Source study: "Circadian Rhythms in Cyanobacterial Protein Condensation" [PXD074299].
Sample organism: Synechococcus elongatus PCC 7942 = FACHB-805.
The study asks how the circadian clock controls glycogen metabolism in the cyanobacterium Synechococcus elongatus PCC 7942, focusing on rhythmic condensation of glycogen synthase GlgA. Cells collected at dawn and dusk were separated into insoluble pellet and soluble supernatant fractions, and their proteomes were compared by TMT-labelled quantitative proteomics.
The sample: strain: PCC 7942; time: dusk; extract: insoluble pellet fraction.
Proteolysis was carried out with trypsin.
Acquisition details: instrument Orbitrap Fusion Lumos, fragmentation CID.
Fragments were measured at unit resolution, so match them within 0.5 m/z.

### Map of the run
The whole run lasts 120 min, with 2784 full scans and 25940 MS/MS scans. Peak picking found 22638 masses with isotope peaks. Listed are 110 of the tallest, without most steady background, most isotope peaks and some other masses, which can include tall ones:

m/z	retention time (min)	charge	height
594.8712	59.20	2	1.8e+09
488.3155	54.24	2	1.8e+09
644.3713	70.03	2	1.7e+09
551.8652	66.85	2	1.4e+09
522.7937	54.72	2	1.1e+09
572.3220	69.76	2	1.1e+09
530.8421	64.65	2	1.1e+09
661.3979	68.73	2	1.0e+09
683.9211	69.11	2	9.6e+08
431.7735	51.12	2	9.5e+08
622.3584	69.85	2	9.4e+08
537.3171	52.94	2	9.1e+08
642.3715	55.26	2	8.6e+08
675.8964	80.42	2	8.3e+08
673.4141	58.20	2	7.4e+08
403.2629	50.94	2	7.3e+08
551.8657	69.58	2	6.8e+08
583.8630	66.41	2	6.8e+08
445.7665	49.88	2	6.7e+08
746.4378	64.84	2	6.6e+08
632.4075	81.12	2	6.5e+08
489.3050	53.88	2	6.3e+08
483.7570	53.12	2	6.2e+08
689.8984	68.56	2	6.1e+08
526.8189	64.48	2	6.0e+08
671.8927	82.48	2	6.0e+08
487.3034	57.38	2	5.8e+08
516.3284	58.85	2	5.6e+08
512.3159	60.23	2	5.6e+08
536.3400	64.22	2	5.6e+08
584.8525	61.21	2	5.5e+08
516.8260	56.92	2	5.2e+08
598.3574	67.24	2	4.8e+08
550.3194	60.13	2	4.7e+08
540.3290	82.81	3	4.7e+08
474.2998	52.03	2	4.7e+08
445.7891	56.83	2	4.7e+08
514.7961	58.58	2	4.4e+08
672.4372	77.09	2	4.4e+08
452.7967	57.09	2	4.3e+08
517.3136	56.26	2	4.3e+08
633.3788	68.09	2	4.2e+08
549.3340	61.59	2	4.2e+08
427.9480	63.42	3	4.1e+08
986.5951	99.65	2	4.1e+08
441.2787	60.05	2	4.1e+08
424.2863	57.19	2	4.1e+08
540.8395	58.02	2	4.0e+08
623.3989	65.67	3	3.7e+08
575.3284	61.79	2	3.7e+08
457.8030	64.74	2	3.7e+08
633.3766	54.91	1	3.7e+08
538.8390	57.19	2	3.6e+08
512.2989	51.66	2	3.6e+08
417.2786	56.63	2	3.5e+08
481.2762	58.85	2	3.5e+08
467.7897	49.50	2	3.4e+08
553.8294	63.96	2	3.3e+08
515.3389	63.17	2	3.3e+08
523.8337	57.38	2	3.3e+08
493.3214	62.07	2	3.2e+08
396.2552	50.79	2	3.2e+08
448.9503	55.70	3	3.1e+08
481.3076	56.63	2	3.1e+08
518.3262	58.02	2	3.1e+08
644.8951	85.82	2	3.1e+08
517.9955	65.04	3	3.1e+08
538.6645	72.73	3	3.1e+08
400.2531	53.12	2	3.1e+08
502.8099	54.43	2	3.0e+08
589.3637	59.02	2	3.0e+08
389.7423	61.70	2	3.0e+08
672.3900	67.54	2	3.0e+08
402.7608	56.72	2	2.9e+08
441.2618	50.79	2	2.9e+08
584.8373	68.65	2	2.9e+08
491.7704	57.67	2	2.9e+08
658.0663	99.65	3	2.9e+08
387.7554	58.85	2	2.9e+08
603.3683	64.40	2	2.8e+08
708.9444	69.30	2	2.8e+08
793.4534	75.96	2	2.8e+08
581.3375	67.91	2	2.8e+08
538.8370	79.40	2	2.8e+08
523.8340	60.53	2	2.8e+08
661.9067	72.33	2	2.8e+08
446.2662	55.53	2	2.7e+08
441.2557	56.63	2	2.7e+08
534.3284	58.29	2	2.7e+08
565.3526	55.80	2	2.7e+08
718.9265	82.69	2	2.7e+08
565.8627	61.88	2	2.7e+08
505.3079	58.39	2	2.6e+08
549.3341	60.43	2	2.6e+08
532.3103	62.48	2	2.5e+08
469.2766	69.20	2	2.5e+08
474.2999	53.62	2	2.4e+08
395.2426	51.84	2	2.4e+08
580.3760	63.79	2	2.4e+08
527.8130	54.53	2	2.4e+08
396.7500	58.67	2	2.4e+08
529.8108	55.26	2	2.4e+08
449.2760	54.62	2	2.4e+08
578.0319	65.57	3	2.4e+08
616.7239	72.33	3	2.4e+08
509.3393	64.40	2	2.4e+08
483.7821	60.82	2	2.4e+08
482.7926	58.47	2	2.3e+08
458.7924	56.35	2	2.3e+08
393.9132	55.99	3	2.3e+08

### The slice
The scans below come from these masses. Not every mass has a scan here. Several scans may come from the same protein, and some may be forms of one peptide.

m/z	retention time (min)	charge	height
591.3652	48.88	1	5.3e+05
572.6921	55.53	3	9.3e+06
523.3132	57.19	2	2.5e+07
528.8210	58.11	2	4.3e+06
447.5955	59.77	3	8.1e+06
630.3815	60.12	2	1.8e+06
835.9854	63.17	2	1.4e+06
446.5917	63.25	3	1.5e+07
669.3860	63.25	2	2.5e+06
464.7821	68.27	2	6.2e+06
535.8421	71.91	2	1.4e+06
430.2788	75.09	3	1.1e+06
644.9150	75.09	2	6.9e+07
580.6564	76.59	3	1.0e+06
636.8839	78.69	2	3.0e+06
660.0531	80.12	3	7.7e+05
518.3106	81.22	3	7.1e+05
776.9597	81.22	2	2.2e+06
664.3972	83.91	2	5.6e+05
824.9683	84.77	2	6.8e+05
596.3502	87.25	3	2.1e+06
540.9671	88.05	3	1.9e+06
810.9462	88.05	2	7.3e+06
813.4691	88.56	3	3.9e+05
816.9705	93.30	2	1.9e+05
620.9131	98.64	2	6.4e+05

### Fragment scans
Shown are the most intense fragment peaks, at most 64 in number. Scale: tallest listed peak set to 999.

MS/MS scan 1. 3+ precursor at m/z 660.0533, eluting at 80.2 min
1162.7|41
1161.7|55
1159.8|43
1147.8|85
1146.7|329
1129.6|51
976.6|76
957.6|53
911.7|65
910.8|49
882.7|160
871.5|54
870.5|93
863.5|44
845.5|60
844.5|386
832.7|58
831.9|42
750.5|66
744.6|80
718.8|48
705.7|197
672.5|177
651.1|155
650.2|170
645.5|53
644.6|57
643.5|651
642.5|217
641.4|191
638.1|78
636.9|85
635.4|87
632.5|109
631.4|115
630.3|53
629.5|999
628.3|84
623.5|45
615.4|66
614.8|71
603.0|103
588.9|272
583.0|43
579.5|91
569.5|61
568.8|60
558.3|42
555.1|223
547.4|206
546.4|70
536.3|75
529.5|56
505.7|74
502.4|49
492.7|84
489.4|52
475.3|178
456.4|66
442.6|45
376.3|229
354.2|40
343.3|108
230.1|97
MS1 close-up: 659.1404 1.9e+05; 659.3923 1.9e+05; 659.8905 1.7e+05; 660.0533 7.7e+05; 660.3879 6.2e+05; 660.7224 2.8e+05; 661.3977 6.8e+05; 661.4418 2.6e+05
Call: (tmt)-K(tmt)YLFFADVC(cam)K(tmt) [90%]
Protein: Rubrerythrin (Synpcc7942_1649, Q31MP0)
Peak annotations: y1+ +K(tmt) (376.3), y2+ +C(cam) (536.3), y3+ +V (635.4), y7++ (558.3), b3+ +(tmt)-K(tmt)YL (863.5), b5++ +FF (579.5), b7++ +AD (672.5)

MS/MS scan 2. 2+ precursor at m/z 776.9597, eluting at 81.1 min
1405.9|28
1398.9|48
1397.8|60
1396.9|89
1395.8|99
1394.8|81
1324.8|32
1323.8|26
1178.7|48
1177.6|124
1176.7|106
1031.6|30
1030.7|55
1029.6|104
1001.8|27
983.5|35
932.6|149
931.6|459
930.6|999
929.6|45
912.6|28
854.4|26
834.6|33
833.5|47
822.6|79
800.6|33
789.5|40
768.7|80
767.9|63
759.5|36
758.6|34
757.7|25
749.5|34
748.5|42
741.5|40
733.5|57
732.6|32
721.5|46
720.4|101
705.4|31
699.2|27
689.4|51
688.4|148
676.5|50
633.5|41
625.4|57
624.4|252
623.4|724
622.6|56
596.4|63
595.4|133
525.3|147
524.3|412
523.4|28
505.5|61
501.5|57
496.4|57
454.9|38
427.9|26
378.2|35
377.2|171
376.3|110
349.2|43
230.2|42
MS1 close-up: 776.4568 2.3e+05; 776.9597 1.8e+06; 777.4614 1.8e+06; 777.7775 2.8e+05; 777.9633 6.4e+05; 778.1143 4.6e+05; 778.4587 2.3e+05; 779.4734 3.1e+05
Call: (tmt)-FFVPLSQEK(tmt) [99%]
Protein: Lipid-A-disaccharide synthase (Synpcc7942_0932, Q31PQ7)
Peak annotations: y1+ +K(tmt) (376.3), y2+ +E (505.5), y3+ +Q (633.5), y6+ +PLS (930.6), y7+ +V (1029.6), y8+ +F (1176.7), b1+ +(tmt)-F (377.2), b2+ +F (524.3), b3+ +V (623.4), b8+ (1177.6), y6-H2O+ (912.6), a1+ (349.2), a2+ (496.4), a3+ (595.4), y4+ or b4+ (720.4), b1+ M+1 (378.2), b2+ M+1 (525.3), b3+ M+1 (624.4), y6+ M+1 (931.6), b8+ M+1 (1178.7)

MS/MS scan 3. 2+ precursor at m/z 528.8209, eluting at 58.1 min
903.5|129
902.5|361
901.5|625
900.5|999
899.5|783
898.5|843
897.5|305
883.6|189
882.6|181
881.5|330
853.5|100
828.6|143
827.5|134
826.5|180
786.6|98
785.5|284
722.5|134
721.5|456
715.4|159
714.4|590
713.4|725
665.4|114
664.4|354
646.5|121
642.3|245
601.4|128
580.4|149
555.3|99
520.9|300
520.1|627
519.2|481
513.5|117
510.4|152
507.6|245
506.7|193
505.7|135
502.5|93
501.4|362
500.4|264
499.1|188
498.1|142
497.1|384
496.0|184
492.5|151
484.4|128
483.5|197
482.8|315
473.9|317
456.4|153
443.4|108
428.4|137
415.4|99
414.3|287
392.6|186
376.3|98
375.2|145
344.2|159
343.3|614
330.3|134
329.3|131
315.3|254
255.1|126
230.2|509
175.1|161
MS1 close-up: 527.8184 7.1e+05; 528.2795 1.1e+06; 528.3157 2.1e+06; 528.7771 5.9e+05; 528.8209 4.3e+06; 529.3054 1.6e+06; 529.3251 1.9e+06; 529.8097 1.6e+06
Call: (tmt)-LITNNPR [99%]
Protein: Riboflavin biosynthesis protein RibBA (ribBA, Q31NA7)
Peak annotations: y1+ +R (175.1), y4+ +NNP (500.4), y5+ +T (601.4), y6+ +I (714.4), b1+ +(tmt)-L (343.3), b2+ +I (456.4), b5+ +TNN (785.5), y2-NH3+ (255.1), a1+ (315.3), a2+ (428.4), precursor-H2O++ (520.1), y6+ M+1 (715.4), b5+ M+1 (786.6)

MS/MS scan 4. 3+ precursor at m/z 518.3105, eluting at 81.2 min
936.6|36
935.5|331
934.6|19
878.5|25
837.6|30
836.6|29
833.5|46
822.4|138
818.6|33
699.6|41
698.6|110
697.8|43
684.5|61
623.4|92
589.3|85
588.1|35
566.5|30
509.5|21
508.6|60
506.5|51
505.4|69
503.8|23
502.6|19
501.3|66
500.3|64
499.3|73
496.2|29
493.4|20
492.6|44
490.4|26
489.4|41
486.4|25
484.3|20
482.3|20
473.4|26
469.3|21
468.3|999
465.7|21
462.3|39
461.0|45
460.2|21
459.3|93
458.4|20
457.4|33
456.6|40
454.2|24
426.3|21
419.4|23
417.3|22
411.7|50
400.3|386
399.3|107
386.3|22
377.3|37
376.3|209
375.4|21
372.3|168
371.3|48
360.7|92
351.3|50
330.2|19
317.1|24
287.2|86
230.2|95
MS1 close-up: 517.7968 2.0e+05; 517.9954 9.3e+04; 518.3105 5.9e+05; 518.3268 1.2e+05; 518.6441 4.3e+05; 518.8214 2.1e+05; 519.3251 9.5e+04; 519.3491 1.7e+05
Same neutral mass as scan 2, at another charge and at about the same time. Recurring here: that scan's b3+, y1+ and y2+.
Call: (tmt)-FFVPLSQEK(tmt) [90%]
Protein: Lipid-A-disaccharide synthase (Synpcc7942_0932, Q31PQ7)
Peak annotations: y1+ +K(tmt) (376.3), y2+ +E (505.4), b3+ +(tmt)-FFV (623.4), y4++ or b4++ (360.7), b8++ or y8++ (589.3)

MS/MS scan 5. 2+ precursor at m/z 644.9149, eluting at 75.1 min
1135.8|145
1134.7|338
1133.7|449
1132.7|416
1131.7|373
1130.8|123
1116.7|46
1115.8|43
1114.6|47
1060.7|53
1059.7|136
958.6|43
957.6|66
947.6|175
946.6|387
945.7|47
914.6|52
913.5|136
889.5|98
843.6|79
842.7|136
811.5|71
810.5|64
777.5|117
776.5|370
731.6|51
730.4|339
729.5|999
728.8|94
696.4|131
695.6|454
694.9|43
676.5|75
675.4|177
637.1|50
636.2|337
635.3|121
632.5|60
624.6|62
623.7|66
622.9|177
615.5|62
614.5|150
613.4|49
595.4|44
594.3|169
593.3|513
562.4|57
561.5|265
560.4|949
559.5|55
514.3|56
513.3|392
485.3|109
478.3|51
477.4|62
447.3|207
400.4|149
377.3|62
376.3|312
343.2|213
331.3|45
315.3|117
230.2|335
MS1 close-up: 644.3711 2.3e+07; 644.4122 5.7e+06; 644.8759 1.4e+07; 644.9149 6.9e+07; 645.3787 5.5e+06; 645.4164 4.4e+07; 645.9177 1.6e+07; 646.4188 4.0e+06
Call: (tmt)-LGLTDLAK(tmt) [99%]
Protein: Rubrerythrin (Synpcc7942_1649, Q31MP0)
Peak annotations: y1+ +K(tmt) (376.3), y2+ +A (447.3), y3+ +L (560.4), y4+ +D (675.4), y5+ +T (776.5), y6+ +L (889.5), y7+ +G (946.6), b1+ +(tmt)-L (343.2), b2+ +G (400.4), b3+ +L (513.3), b4+ +T (614.5), b5+ +D (729.5), b6+ +L (842.7), b7+ +A (913.5), a1+ (315.3), a3+ (485.3), precursor-H2O++ (636.2), y1+ M+1 (377.3), b3+ M+1 (514.3), y3+ M+1 (561.5), b4+ M+1 (615.5), y4+ M+1 (676.5), b5+ M+1 (730.4), y5+ M+1 (777.5), b6+ M+1 (843.6), b7+ M+1 (914.6), y7+ M+1 (947.6)

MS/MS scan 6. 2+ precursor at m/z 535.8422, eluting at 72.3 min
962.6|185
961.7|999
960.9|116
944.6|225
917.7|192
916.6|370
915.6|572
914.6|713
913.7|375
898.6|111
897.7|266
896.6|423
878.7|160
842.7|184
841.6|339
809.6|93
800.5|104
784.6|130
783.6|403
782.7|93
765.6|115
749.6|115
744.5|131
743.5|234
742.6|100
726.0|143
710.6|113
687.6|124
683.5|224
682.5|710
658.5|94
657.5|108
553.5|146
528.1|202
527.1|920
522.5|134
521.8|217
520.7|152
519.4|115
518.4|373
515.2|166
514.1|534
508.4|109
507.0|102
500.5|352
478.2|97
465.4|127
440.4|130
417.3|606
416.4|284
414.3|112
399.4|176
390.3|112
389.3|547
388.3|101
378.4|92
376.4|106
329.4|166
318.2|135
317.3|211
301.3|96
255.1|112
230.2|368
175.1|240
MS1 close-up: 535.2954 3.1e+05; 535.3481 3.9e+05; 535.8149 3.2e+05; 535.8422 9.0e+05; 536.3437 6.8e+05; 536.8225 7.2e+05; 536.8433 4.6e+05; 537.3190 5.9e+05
Call: (tmt)-PILETLR [99%]
Protein: Uroporphyrinogen decarboxylase (hemE, P16891)
Peak annotations: y1+ +R (175.1), y3+ +TL (389.3), y4+ +E (518.4), y6+ +IL (744.5), b2+ +(tmt)-PI (440.4), b3+ +L (553.5), b4+ +E (682.5), b5+ +T (783.6), b6+ +L (896.6), b5-H2O+ (765.6), b6-H2O+ (878.7), precursor-H2O++ (527.1), y3+ M+1 (390.3), y4+ M+1 (519.4), b4+ M+1 (683.5), b5+ M+1 (784.6), b6+ M+1 (897.7)

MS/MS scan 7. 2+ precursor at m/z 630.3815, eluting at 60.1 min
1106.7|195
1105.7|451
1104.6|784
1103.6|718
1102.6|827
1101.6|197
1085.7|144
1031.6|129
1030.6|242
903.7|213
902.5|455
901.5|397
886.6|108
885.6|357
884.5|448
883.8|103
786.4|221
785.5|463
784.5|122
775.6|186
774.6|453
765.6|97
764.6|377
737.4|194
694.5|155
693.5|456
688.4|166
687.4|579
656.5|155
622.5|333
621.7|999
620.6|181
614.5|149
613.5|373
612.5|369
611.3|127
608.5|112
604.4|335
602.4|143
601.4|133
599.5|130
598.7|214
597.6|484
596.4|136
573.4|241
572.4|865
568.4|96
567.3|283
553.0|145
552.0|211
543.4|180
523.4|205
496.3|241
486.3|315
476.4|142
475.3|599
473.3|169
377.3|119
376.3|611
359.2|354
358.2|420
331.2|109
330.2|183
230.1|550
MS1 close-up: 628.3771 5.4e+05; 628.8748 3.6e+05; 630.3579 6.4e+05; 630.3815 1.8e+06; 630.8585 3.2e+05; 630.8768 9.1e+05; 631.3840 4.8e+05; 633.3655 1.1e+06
Call: (tmt)-EHAGIFK(tmt) [98%]
Protein: Rubrerythrin (Synpcc7942_1649, Q31MP0)
Peak annotations: y1+ +K(tmt) (376.3), y2+ +F (523.4), y4+ +GI (693.5), y5+ +A (764.6), y6+ +H (901.5), b2+ +(tmt)-EH (496.3), b3+ +A (567.3), b5+ +GI (737.4), b6+ +F (884.5), y1-H2O+ (358.2), precursor-H2O++ (621.7), y1+ M+1 (377.3), b3+ M+1 (568.4), y4+ M+1 (694.5), y5+ M+1 (765.6)

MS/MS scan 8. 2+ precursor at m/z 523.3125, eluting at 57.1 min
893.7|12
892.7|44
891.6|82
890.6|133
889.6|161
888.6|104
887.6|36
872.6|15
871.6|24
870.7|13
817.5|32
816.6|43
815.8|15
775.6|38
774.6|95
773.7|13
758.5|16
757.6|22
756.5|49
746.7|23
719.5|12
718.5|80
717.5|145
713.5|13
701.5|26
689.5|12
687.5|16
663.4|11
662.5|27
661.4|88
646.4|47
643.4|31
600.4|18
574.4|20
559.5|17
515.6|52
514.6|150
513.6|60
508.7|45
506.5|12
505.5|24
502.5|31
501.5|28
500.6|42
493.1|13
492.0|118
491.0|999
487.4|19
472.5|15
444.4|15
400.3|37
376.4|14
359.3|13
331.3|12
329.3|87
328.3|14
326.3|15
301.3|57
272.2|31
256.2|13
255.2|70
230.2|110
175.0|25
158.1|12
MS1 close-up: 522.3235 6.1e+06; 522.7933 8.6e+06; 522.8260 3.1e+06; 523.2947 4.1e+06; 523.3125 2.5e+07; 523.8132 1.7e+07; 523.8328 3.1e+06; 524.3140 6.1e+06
Call: (tmt)-VASSSLPR [99%]
Protein: Uroporphyrinogen decarboxylase (hemE, P16891)
Peak annotations: y1+ +R (175.0), y2+ +P (272.2), y6+ (646.4), y7+ +A (717.5), b1+ +(tmt)-V (329.3), b2+ +A (400.3), b4+ +SS (574.4), b5+ +S (661.4), b6+ +L (774.6), b7+ +P (871.6), y2-NH3+ (255.2), b5-H2O+ (643.4), b6-H2O+ (756.5), a1+ (301.3), precursor-H2O++ (514.6), b5+ M+1 (662.5), y7+ M+1 (718.5), b6-H2O+ M+1 (757.6), b6+ M+1 (775.6), b7+ M+1 (872.6)

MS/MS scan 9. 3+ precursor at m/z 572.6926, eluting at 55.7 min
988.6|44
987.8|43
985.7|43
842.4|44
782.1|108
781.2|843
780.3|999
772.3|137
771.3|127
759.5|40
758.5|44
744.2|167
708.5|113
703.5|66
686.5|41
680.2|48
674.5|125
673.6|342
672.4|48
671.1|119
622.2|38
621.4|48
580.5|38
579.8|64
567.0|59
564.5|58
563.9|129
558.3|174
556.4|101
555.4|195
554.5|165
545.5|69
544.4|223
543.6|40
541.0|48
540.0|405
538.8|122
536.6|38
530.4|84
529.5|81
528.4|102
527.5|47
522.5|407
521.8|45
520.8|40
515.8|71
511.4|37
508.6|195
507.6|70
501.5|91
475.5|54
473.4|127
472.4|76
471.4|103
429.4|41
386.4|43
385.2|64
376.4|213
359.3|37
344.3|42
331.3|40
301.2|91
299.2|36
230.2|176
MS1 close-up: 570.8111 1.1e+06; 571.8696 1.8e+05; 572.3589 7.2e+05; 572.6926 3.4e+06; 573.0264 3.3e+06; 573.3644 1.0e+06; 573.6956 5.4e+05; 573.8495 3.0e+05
Call: (tmt)-AQEQK(tmt)PTVK(tmt) [99%]
Protein: Transcription termination/antitermination protein NusG (nusG, Q31QK2)
Peak annotations: y1+ +K(tmt) (376.4), y2+ +V (475.5), y4+ +PT (673.6), y8++ (708.5), b1+ +(tmt)-A (301.2), b2+ +Q (429.4), b3+ +E (558.3), b4+ +Q (686.5), b5++ +K(tmt) (522.5), b8++ +PTV (671.1), y1-NH3+ (359.3), a3+ (530.4), y4+ M+1 (674.5)

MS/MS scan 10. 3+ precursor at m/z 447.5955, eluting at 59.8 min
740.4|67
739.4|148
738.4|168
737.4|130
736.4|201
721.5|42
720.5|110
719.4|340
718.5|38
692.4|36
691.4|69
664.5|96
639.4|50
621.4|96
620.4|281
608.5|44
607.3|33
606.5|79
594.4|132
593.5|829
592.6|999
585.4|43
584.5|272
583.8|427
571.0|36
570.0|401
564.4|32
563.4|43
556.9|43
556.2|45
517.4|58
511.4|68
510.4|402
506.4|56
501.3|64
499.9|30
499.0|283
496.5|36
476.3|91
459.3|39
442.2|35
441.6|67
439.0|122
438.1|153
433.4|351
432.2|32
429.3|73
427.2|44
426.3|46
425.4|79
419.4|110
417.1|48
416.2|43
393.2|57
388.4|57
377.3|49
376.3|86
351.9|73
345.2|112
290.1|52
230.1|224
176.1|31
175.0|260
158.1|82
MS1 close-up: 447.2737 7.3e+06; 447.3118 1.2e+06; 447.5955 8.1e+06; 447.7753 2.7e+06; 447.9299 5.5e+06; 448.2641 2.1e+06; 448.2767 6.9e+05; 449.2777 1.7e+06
Call: (tmt)-DK(tmt)YPGFR [99%]
Protein: Uroporphyrinogen decarboxylase (hemE, P16891)
Peak annotations: y1+ +R (175.0), y4+ +PGF (476.3), y5+ +Y (639.4), y6++ +K(tmt) (499.0), b1+ +(tmt)-D (345.2), b3++ +K(tmt)Y (433.4), b5++ +PG (510.4), b6++ +F (583.8), y1-NH3+ (158.1)

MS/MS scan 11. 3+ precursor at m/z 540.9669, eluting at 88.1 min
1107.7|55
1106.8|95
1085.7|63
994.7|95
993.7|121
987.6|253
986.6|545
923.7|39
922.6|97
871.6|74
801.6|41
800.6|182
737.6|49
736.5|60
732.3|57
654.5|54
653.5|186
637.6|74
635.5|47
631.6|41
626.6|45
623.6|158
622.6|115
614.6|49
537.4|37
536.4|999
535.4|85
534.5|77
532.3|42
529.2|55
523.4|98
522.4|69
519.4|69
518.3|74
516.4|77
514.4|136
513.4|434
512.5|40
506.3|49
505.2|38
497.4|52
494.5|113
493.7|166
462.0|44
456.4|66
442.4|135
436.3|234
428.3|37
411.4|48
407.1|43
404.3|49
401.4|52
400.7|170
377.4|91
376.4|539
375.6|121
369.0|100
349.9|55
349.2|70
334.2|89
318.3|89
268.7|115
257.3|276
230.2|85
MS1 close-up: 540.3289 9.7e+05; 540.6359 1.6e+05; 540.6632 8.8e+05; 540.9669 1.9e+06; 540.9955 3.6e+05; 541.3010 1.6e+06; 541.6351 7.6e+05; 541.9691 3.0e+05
Compared with scan 1, this peptide measures about 357.26 Da lighter. The peaks in common include that scan's y1+ and y2+. Shifted by that mass, divided by the ion's charge: that scan's b3+ to 506.3 (b2+ here), b5++ to 400.7 (b4++ here), b7++ to 493.7 (b6++ here).
Call: (tmt)-YLFFADVC(cam)K(tmt) [99%]
Protein: Rubrerythrin (Synpcc7942_1649, Q31MP0)
Peak annotations: y1+ +K(tmt) (376.4), y2+ +C(cam) (536.4), y2++ (268.7), y3++ +V (318.3), y4++ +D (375.6), y5++ +A (411.4), b2+ +(tmt)-YL (506.3), b3+ +F (653.5), b4+ +F (800.6), b4++ (400.7), b5+ +A (871.6), b5++ (436.3), b6+ +D (986.6), b6++ (493.7), b7+ +V (1085.7), b8++ +C(cam) (623.6), y2-H2O+ (518.3), precursor-H2O+++ (535.4), y1+ M+1 (377.4), y2+ M+1 (537.4), b3+ M+1 (654.5), b4+ M+1 (801.6), b6+ M+1 (987.6)

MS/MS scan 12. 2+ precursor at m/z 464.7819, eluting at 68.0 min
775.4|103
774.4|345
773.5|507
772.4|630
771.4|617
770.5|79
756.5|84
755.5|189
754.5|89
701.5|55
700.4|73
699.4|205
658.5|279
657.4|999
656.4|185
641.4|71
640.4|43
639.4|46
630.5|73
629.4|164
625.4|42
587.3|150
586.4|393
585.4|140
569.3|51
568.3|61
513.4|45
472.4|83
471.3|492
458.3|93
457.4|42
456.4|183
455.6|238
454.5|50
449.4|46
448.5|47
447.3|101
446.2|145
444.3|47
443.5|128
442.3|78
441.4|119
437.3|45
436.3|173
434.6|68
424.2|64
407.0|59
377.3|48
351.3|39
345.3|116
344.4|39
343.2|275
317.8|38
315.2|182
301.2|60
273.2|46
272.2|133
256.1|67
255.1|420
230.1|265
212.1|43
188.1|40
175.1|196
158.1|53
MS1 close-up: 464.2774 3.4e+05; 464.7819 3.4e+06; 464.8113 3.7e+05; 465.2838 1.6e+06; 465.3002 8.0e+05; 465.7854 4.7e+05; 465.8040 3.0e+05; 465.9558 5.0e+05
Call: QTLIGQIR [99%]
Protein: Riboflavin biosynthesis protein RibBA (ribBA, Q31NA7)
Peak annotations: y1+ +R (175.1), y5+ (586.4), y6+ +L (699.4), b2+ +QT (230.1), b3+ +L (343.2), b5+ +IG (513.4), b6+ +Q (641.4), b7+ +I (754.5), y1-NH3+ (158.1), y5-H2O+ (568.3), b2-H2O+ (212.1), a3+ (315.2), precursor-H2O++ (455.6), y5+ M+1 (587.3), y6+ M+1 (700.4)

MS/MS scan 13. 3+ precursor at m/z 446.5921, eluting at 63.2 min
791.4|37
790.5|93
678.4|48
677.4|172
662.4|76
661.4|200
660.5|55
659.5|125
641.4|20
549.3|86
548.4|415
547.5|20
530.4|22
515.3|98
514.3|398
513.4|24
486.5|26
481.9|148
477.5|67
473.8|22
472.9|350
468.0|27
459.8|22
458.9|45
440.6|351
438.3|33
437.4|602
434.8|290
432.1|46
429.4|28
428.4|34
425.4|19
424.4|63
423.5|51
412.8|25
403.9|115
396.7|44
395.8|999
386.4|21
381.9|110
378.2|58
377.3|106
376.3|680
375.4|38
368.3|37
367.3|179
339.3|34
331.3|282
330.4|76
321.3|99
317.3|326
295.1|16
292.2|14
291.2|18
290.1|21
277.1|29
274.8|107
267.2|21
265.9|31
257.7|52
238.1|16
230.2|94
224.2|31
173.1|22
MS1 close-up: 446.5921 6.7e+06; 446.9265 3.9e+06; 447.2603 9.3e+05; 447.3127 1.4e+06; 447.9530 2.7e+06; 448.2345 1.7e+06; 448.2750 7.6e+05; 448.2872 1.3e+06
Call: (tmt)-HFFETAK(tmt) [99%]
Protein: Uroporphyrinogen decarboxylase (hemE, P16891)
Peak annotations: y1+ +K(tmt) (376.3), y3+ +TA (548.4), y3++ (274.8), y4+ +E (677.4), y5++ +F (412.8), b1+ +(tmt)-H (367.3), b2+ +F (514.3), b2++ (257.7), b3+ +F (661.4), b3++ (331.3), b4+ +E (790.5), b4++ (395.8), b6++ +TA (481.9), y3-H2O+ (530.4), y4-H2O+ (659.5), y5-H2O++ (403.9), b5-H2O++ (437.4), b6-H2O++ (472.9), precursor-H2O+++ (440.6), b1+ M+1 (368.3), y1+ M+1 (377.3), b2+ M+1 (515.3), y3+ M+1 (549.3), y4-H2O+ M+1 (660.5), b3+ M+1 (662.4), y4+ M+1 (678.4), b4+ M+1 (791.4)

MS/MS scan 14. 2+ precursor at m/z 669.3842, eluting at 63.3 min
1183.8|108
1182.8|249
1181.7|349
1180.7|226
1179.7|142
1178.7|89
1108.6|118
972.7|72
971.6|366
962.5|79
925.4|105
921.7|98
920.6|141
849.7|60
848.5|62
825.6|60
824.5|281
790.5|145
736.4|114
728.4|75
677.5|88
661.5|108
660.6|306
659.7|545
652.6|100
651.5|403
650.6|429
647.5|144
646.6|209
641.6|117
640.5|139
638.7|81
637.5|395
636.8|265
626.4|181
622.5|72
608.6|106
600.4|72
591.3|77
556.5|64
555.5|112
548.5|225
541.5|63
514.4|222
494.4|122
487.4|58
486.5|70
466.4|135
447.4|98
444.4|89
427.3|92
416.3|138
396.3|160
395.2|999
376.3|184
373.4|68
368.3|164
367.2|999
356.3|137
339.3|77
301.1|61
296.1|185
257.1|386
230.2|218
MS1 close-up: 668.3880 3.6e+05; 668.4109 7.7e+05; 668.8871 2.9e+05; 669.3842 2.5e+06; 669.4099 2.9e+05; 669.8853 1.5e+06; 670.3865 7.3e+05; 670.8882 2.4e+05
Same neutral mass as scan 13, at another charge and at about the same time. Recurring here: scan 13's b1+, b2+, b4+, y1+, y3+ and y4+.
Call: (tmt)-HFFETAK(tmt) [99%]
Protein: Uroporphyrinogen decarboxylase (hemE, P16891)
Peak annotations: y1+ +K(tmt) (376.3), y2+ +A (447.4), y3+ +T (548.5), y4+ +E (677.5), y5+ +F (824.5), y6+ +F (971.6), b1+ +(tmt)-H (367.2), b2+ +F (514.4), b4+ +FE (790.5), b6+ +TA (962.5), b1+ M+1 (368.3), y5+ M+1 (825.6), y6+ M+1 (972.7)

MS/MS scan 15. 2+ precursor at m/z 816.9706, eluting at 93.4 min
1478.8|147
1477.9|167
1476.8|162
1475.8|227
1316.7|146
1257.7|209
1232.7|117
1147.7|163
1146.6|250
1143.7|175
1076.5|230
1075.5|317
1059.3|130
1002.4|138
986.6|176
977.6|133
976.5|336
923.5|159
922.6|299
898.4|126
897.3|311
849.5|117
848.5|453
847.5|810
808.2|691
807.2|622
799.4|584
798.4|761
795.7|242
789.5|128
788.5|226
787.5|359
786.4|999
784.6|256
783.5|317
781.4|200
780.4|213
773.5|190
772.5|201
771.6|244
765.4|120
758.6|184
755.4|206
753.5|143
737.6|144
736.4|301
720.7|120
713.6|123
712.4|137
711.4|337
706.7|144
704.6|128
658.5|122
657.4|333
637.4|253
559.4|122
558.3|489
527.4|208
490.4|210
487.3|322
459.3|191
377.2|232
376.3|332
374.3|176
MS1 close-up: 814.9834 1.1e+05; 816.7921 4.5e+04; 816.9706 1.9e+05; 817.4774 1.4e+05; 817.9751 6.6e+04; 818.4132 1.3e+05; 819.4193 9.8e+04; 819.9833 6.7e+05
Call: (tmt)-SGLAVEPFMAILR [99%]
Protein: 3-hydroxyacid dehydrogenase (Synpcc7942_1857, Q31M32)
Peak annotations: y7+ (847.5), y8+ +E (976.5), y9+ +V (1075.5), y10+ +A (1146.6), y12+ +GL (1316.7), b2+ +(tmt)-SG (374.3), b3+ +L (487.3), b4+ +A (558.3), b5+ +V (657.4), b6+ +E (786.4), b10+ (1232.7), a3+ (459.3), precursor-H2O++ (808.2), b4+ M+1 (559.4), b5+ M+1 (658.5), b6+ M+1 (787.5), y7+ M+1 (848.5), y8+ M+1 (977.6), y9+ M+1 (1076.5), y10+ M+1 (1147.7)

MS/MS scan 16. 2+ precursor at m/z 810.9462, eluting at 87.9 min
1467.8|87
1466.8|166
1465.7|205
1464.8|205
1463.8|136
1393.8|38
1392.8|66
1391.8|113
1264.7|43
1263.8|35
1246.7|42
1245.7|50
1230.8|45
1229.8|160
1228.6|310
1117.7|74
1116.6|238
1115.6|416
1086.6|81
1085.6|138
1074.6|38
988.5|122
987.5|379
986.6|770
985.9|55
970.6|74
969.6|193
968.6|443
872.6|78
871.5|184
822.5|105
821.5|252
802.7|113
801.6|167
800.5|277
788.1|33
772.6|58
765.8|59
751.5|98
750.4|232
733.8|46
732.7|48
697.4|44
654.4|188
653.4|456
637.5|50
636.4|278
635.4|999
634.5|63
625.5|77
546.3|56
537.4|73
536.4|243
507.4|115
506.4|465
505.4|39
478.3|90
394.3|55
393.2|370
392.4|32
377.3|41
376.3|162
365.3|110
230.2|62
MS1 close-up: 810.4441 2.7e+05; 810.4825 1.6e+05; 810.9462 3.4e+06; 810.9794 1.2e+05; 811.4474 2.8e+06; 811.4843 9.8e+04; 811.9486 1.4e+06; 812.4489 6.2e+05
The same neutral mass as scan 11, in a different charge state and at about the same time. The peaks in common include scan 11's b2+, b3+, b4+, b5+, b6+, b7+, y1+ and y2+.
Call: (tmt)-YLFFADVC(cam)K(tmt) [99%]
Protein: Rubrerythrin (Synpcc7942_1649, Q31MP0)
Peak annotations: y1+ +K(tmt) (376.3), y2+ +C(cam) (536.4), y3+ +V (635.4), y4+ +D (750.4), y5+ +A (821.5), y6+ +F (968.6), y7+ +F (1115.6), y8+ +L (1228.6), b1+ +(tmt)-Y (393.2), b2+ +L (506.4), b3+ +F (653.4), b4+ +F (800.5), b5+ +A (871.5), b6+ +D (986.6), b7+ +V (1085.6), b8+ +C(cam) (1245.7), a1+ (365.3), a2+ (478.3), a3+ (625.5), a4+ (772.6), y1+ M+1 (377.3), b1+ M+1 (394.3), b2+ M+1 (507.4), y2+ M+1 (537.4), y3+ M+1 (636.4), b3+ M+1 (654.4), y4+ M+1 (751.5), b4+ M+1 (801.6), y5+ M+1 (822.5), b5+ M+1 (872.6), y6+ M+1 (969.6), b6+ M+1 (987.5), b7+ M+1 (1086.6), y7+ M+1 (1116.6), y8+ M+1 (1229.8), b8+ M+1 (1246.7)

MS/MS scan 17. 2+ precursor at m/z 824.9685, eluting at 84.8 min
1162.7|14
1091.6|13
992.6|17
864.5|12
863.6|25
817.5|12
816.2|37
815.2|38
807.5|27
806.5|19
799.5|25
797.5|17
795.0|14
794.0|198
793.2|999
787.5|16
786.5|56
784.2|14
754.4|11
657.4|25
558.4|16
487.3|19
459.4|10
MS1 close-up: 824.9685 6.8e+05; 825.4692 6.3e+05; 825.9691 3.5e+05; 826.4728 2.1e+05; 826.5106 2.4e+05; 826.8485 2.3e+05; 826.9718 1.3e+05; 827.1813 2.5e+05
Against scan 15, the neutral mass is about 16.00 Da heavier. The peaks in common include that scan's b4+, b5+ and b6+. Moved by the same mass: that scan's y7+ to 863.6.
Call: (tmt)-SGLAVEPFM(ox)AILR [90%]
Protein: 3-hydroxyacid dehydrogenase (Synpcc7942_1857, Q31M32)
Peak annotations: y7+ (863.6), b4+ (558.4), b5+ +V (657.4), b6+ +E (786.5), a3+ (459.4), b6+ M+1 (787.5), y7+ M+1 (864.5)

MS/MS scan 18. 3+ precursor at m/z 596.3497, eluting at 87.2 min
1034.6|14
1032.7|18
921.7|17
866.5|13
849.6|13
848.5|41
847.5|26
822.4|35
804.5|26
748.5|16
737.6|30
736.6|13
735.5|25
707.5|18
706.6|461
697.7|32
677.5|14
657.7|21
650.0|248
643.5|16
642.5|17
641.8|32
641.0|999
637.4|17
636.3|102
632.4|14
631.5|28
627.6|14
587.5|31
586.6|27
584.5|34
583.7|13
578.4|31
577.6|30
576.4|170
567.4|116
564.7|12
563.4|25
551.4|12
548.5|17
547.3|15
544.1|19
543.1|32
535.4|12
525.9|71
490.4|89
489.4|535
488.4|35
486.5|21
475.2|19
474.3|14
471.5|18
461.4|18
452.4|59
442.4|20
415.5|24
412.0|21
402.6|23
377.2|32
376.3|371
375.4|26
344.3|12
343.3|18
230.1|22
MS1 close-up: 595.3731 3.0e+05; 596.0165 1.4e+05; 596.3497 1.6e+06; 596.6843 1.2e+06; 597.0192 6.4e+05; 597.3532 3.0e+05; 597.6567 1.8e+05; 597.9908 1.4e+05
Call: (tmt)-YASALSVETFLK(tmt) [99%]
Protein: Histidinol dehydrogenase (hisD, Q5MZ26)
Peak annotations: y1+ +K(tmt) (376.3), y2+ +L (489.4), y3+ +F (636.3), y4+ +T (737.6), b5+ (735.5), b6+ +S (822.4), b6++ (412.0), b8++ +VE (525.9), b9++ +T (576.4), b10++ +F (650.0), b11++ +L (706.6), y5-H2O+ (848.5), b6-H2O+ (804.5), b7-H2O++ (452.4), b9-H2O++ (567.4), b10-H2O++ (641.0), y1+ M+1 (377.2), y2+ M+1 (490.4), y3+ M+1 (637.4), b5+ M+1 (736.6), y5-H2O+ M+1 (849.6)

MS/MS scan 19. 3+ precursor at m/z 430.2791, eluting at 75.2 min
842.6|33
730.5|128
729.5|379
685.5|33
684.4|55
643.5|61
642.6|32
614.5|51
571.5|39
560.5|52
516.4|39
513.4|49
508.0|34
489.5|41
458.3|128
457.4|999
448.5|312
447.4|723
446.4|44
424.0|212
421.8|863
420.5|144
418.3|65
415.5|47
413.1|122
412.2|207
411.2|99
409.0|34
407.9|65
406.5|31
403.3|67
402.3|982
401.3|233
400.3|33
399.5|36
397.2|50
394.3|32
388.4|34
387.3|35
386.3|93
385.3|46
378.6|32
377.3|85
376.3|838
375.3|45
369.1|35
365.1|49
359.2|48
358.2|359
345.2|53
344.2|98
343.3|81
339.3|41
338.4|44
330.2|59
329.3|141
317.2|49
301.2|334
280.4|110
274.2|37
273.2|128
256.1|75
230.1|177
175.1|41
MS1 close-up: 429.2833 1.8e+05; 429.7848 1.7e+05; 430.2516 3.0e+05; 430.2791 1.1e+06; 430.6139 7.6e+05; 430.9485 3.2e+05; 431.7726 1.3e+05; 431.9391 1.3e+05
The same neutral mass as scan 5, in a different charge state and at about the same time. The peaks in common include that scan's b1+, b3+, b4+, b5+, b6+, y1+, y2+ and y3+.
Call: (tmt)-LGLTDLAK(tmt) [99%]
Protein: Rubrerythrin (Synpcc7942_1649, Q31MP0)
Peak annotations: y1+ +K(tmt) (376.3), y2+ +A (447.4), y3+ +L (560.5), y4++ +D (338.4), b1+ +(tmt)-L (343.3), b3+ +GL (513.4), b4+ +T (614.5), b5+ +D (729.5), b6+ +L (842.6), b6++ (421.8), b7++ +A (457.4), y1-H2O+ (358.2), y4-H2O++ (329.3), y1+ M+1 (377.3), b5+ M+1 (730.5)

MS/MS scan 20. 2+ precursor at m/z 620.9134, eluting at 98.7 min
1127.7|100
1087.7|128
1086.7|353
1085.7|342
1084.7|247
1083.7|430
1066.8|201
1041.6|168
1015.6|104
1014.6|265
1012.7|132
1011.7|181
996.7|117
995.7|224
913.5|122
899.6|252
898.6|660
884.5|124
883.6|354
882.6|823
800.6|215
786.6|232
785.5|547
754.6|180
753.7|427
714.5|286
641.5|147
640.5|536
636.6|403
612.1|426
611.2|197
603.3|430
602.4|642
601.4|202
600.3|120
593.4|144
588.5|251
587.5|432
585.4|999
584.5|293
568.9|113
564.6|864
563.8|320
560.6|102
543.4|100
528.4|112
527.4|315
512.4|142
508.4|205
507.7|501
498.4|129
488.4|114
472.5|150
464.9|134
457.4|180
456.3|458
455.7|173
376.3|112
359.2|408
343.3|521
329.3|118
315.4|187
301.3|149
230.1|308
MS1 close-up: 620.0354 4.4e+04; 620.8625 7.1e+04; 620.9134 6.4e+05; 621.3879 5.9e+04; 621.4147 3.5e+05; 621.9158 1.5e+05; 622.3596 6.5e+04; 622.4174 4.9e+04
Call: (tmt)-LLALIELAR [99%]
Protein: Transcriptional regulator, BadM/Rrf2 family (Synpcc7942_1465, Q31N74)
Peak annotations: y3+ +LAR (359.2), y4+ +E (488.4), y5+ +I (601.4), y5++ (301.3), y6+ +L (714.5), y7+ +A (785.5), y8+ +L (898.6), b1+ +(tmt)-L (343.3), b2+ +L (456.3), b3+ +A (527.4), b4+ +L (640.5), b5+ +I (753.7), b6+ +E (882.6), b7+ +L (995.7), b8+ +A (1066.8), a1+ (315.4), precursor-H2O++ (612.1), b2+ M+1 (457.4), b3+ M+1 (528.4), b4+ M+1 (641.5), b5+ M+1 (754.6), y7+ M+1 (786.6), b6+ M+1 (883.6), y8+ M+1 (899.6), b7+ M+1 (996.7)

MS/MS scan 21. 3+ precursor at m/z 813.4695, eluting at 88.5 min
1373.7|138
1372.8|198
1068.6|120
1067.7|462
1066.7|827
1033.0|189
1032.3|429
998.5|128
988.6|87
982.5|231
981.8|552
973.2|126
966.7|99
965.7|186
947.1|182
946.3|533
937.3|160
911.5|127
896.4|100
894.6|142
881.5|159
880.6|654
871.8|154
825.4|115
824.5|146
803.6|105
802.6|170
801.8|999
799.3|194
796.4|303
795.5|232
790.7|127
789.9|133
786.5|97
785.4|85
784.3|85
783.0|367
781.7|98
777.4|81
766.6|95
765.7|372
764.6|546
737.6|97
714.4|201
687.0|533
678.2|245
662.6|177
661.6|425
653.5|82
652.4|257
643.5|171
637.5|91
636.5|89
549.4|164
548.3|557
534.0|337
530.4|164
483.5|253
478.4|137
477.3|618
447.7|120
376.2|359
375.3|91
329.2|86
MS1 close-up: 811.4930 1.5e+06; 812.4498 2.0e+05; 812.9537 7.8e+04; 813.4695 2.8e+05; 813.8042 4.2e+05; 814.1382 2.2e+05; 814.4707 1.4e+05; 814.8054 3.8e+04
Call: (tmt)-VPLLIEATPYNSSYLATK(tmt) [99%]
Protein: Riboflavin biosynthesis protein RibBA (ribBA, Q31NA7)
Peak annotations: y1+ +K(tmt) (376.2), y2+ +T (477.3), y3+ +A (548.3), y4+ +L (661.6), y5+ +Y (824.5), y6+ +S (911.5), y10+ (1372.8), y10++ (687.0), b1+ +(tmt)-V (329.2), b4+ +PLL (652.4), b6+ +IE (894.6), b7+ +A (965.7), b8+ +T (1066.7), b8++ (534.0), b12++ (764.6), b15++ +SYL (946.3), b16++ +A (981.8), b17++ +T (1032.3), y3-H2O+ (530.4), b14-H2O++ (880.6), y11++ or a5+ (737.6), y2+ M+1 (478.4), y3+ M+1 (549.4), b4+ M+1 (653.5), y4+ M+1 (662.6), b7+ M+1 (966.7), b8+ M+1 (1067.7), y10+ M+1 (1373.7)

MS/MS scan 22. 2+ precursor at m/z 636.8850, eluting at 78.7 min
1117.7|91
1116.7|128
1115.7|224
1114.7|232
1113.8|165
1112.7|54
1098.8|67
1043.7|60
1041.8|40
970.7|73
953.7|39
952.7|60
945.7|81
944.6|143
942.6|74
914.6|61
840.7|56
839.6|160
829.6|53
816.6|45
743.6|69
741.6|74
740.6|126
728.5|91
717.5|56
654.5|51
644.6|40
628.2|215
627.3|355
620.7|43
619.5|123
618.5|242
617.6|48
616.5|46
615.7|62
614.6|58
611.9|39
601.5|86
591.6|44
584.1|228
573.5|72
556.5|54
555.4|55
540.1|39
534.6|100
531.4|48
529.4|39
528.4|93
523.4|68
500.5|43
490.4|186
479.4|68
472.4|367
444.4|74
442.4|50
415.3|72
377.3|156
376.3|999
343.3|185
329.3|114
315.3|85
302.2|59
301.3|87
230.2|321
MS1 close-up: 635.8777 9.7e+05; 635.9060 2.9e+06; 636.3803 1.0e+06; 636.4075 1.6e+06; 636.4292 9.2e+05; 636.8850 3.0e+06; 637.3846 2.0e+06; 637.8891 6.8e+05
Call: (tmt)-VGAVTAWIAR [99%]
Protein: Lipid-A-disaccharide synthase (Synpcc7942_0932, Q31PQ7)
Peak annotations: y6+ (717.5), y7+ +V (816.6), y8++ +A (444.4), y9+ +G (944.6), b1+ +(tmt)-V (329.3), b6+ (728.5), b7+ +W (914.6), b9+ +IA (1098.8), a1+ (301.3), a4+ or y4-NH3+ (528.4), y9+ M+1 (945.7)

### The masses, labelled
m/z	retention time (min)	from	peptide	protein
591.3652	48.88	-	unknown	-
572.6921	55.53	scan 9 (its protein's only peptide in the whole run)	(tmt)-AQEQK(tmt)PTVK(tmt)	nusG (rests on one peptide)
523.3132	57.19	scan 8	(tmt)-VASSSLPR	hemE
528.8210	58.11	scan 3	(tmt)-LITNNPR	ribBA
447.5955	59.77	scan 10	(tmt)-DK(tmt)YPGFR	hemE
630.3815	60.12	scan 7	(tmt)-EHAGIFK(tmt)	Rubrerythrin (Q31MP0)
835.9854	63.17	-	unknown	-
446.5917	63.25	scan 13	(tmt)-HFFETAK(tmt)	hemE
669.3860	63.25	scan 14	(tmt)-HFFETAK(tmt)	hemE
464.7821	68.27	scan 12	QTLIGQIR	ribBA
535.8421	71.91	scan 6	(tmt)-PILETLR	hemE
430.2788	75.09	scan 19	(tmt)-LGLTDLAK(tmt)	Rubrerythrin (Q31MP0)
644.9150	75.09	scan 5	(tmt)-LGLTDLAK(tmt)	Rubrerythrin (Q31MP0)
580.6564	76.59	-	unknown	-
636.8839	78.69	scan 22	(tmt)-VGAVTAWIAR	Lipid-A-disaccharide synthase (Q31PQ7)
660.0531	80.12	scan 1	(tmt)-K(tmt)YLFFADVC(cam)K(tmt)	Rubrerythrin (Q31MP0)
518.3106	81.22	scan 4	(tmt)-FFVPLSQEK(tmt)	Lipid-A-disaccharide synthase (Q31PQ7)
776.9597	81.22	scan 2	(tmt)-FFVPLSQEK(tmt)	Lipid-A-disaccharide synthase (Q31PQ7)
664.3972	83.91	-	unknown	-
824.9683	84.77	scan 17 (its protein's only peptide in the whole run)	(tmt)-SGLAVEPFM(ox)AILR	3-hydroxyacid dehydrogenase (Q31M32) (rests on one peptide)
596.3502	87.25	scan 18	(tmt)-YASALSVETFLK(tmt)	hisD
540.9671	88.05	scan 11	(tmt)-YLFFADVC(cam)K(tmt)	Rubrerythrin (Q31MP0)
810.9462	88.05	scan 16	(tmt)-YLFFADVC(cam)K(tmt)	Rubrerythrin (Q31MP0)
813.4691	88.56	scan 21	(tmt)-VPLLIEATPYNSSYLATK(tmt)	ribBA
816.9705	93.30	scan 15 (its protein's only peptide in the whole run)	(tmt)-SGLAVEPFMAILR	3-hydroxyacid dehydrogenase (Q31M32) (rests on one peptide)
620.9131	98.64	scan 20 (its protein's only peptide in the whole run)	(tmt)-LLALIELAR	Transcriptional regulator, BadM/Rrf2 family (Q31N74) (rests on one peptide)

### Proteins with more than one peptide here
- Scans 1, 5, 7, 11, 16 and 19: 4 peptides of Rubrerythrin (Synpcc7942_1649, Q31MP0). These scans cover residues 25-34, 36-43 and 131-137 of its 238 residues.
- Scans 2, 4 and 22: 2 peptides of Lipid-A-disaccharide synthase (Synpcc7942_0932, Q31PQ7). These scans cover residues 233-241 and 299-308 of its 399 residues.
- Scans 3, 12 and 21: 3 peptides of Riboflavin biosynthesis protein RibBA (ribBA, Q31NA7). These scans cover residues 360-366, 382-399 and 430-437 of its 561 residues.
- Scans 6, 8, 10, 13 and 14: 4 peptides of Uroporphyrinogen decarboxylase (hemE, P16891). These scans cover residues 2-9, 42-48, 127-133 and 338-344 of its 354 residues.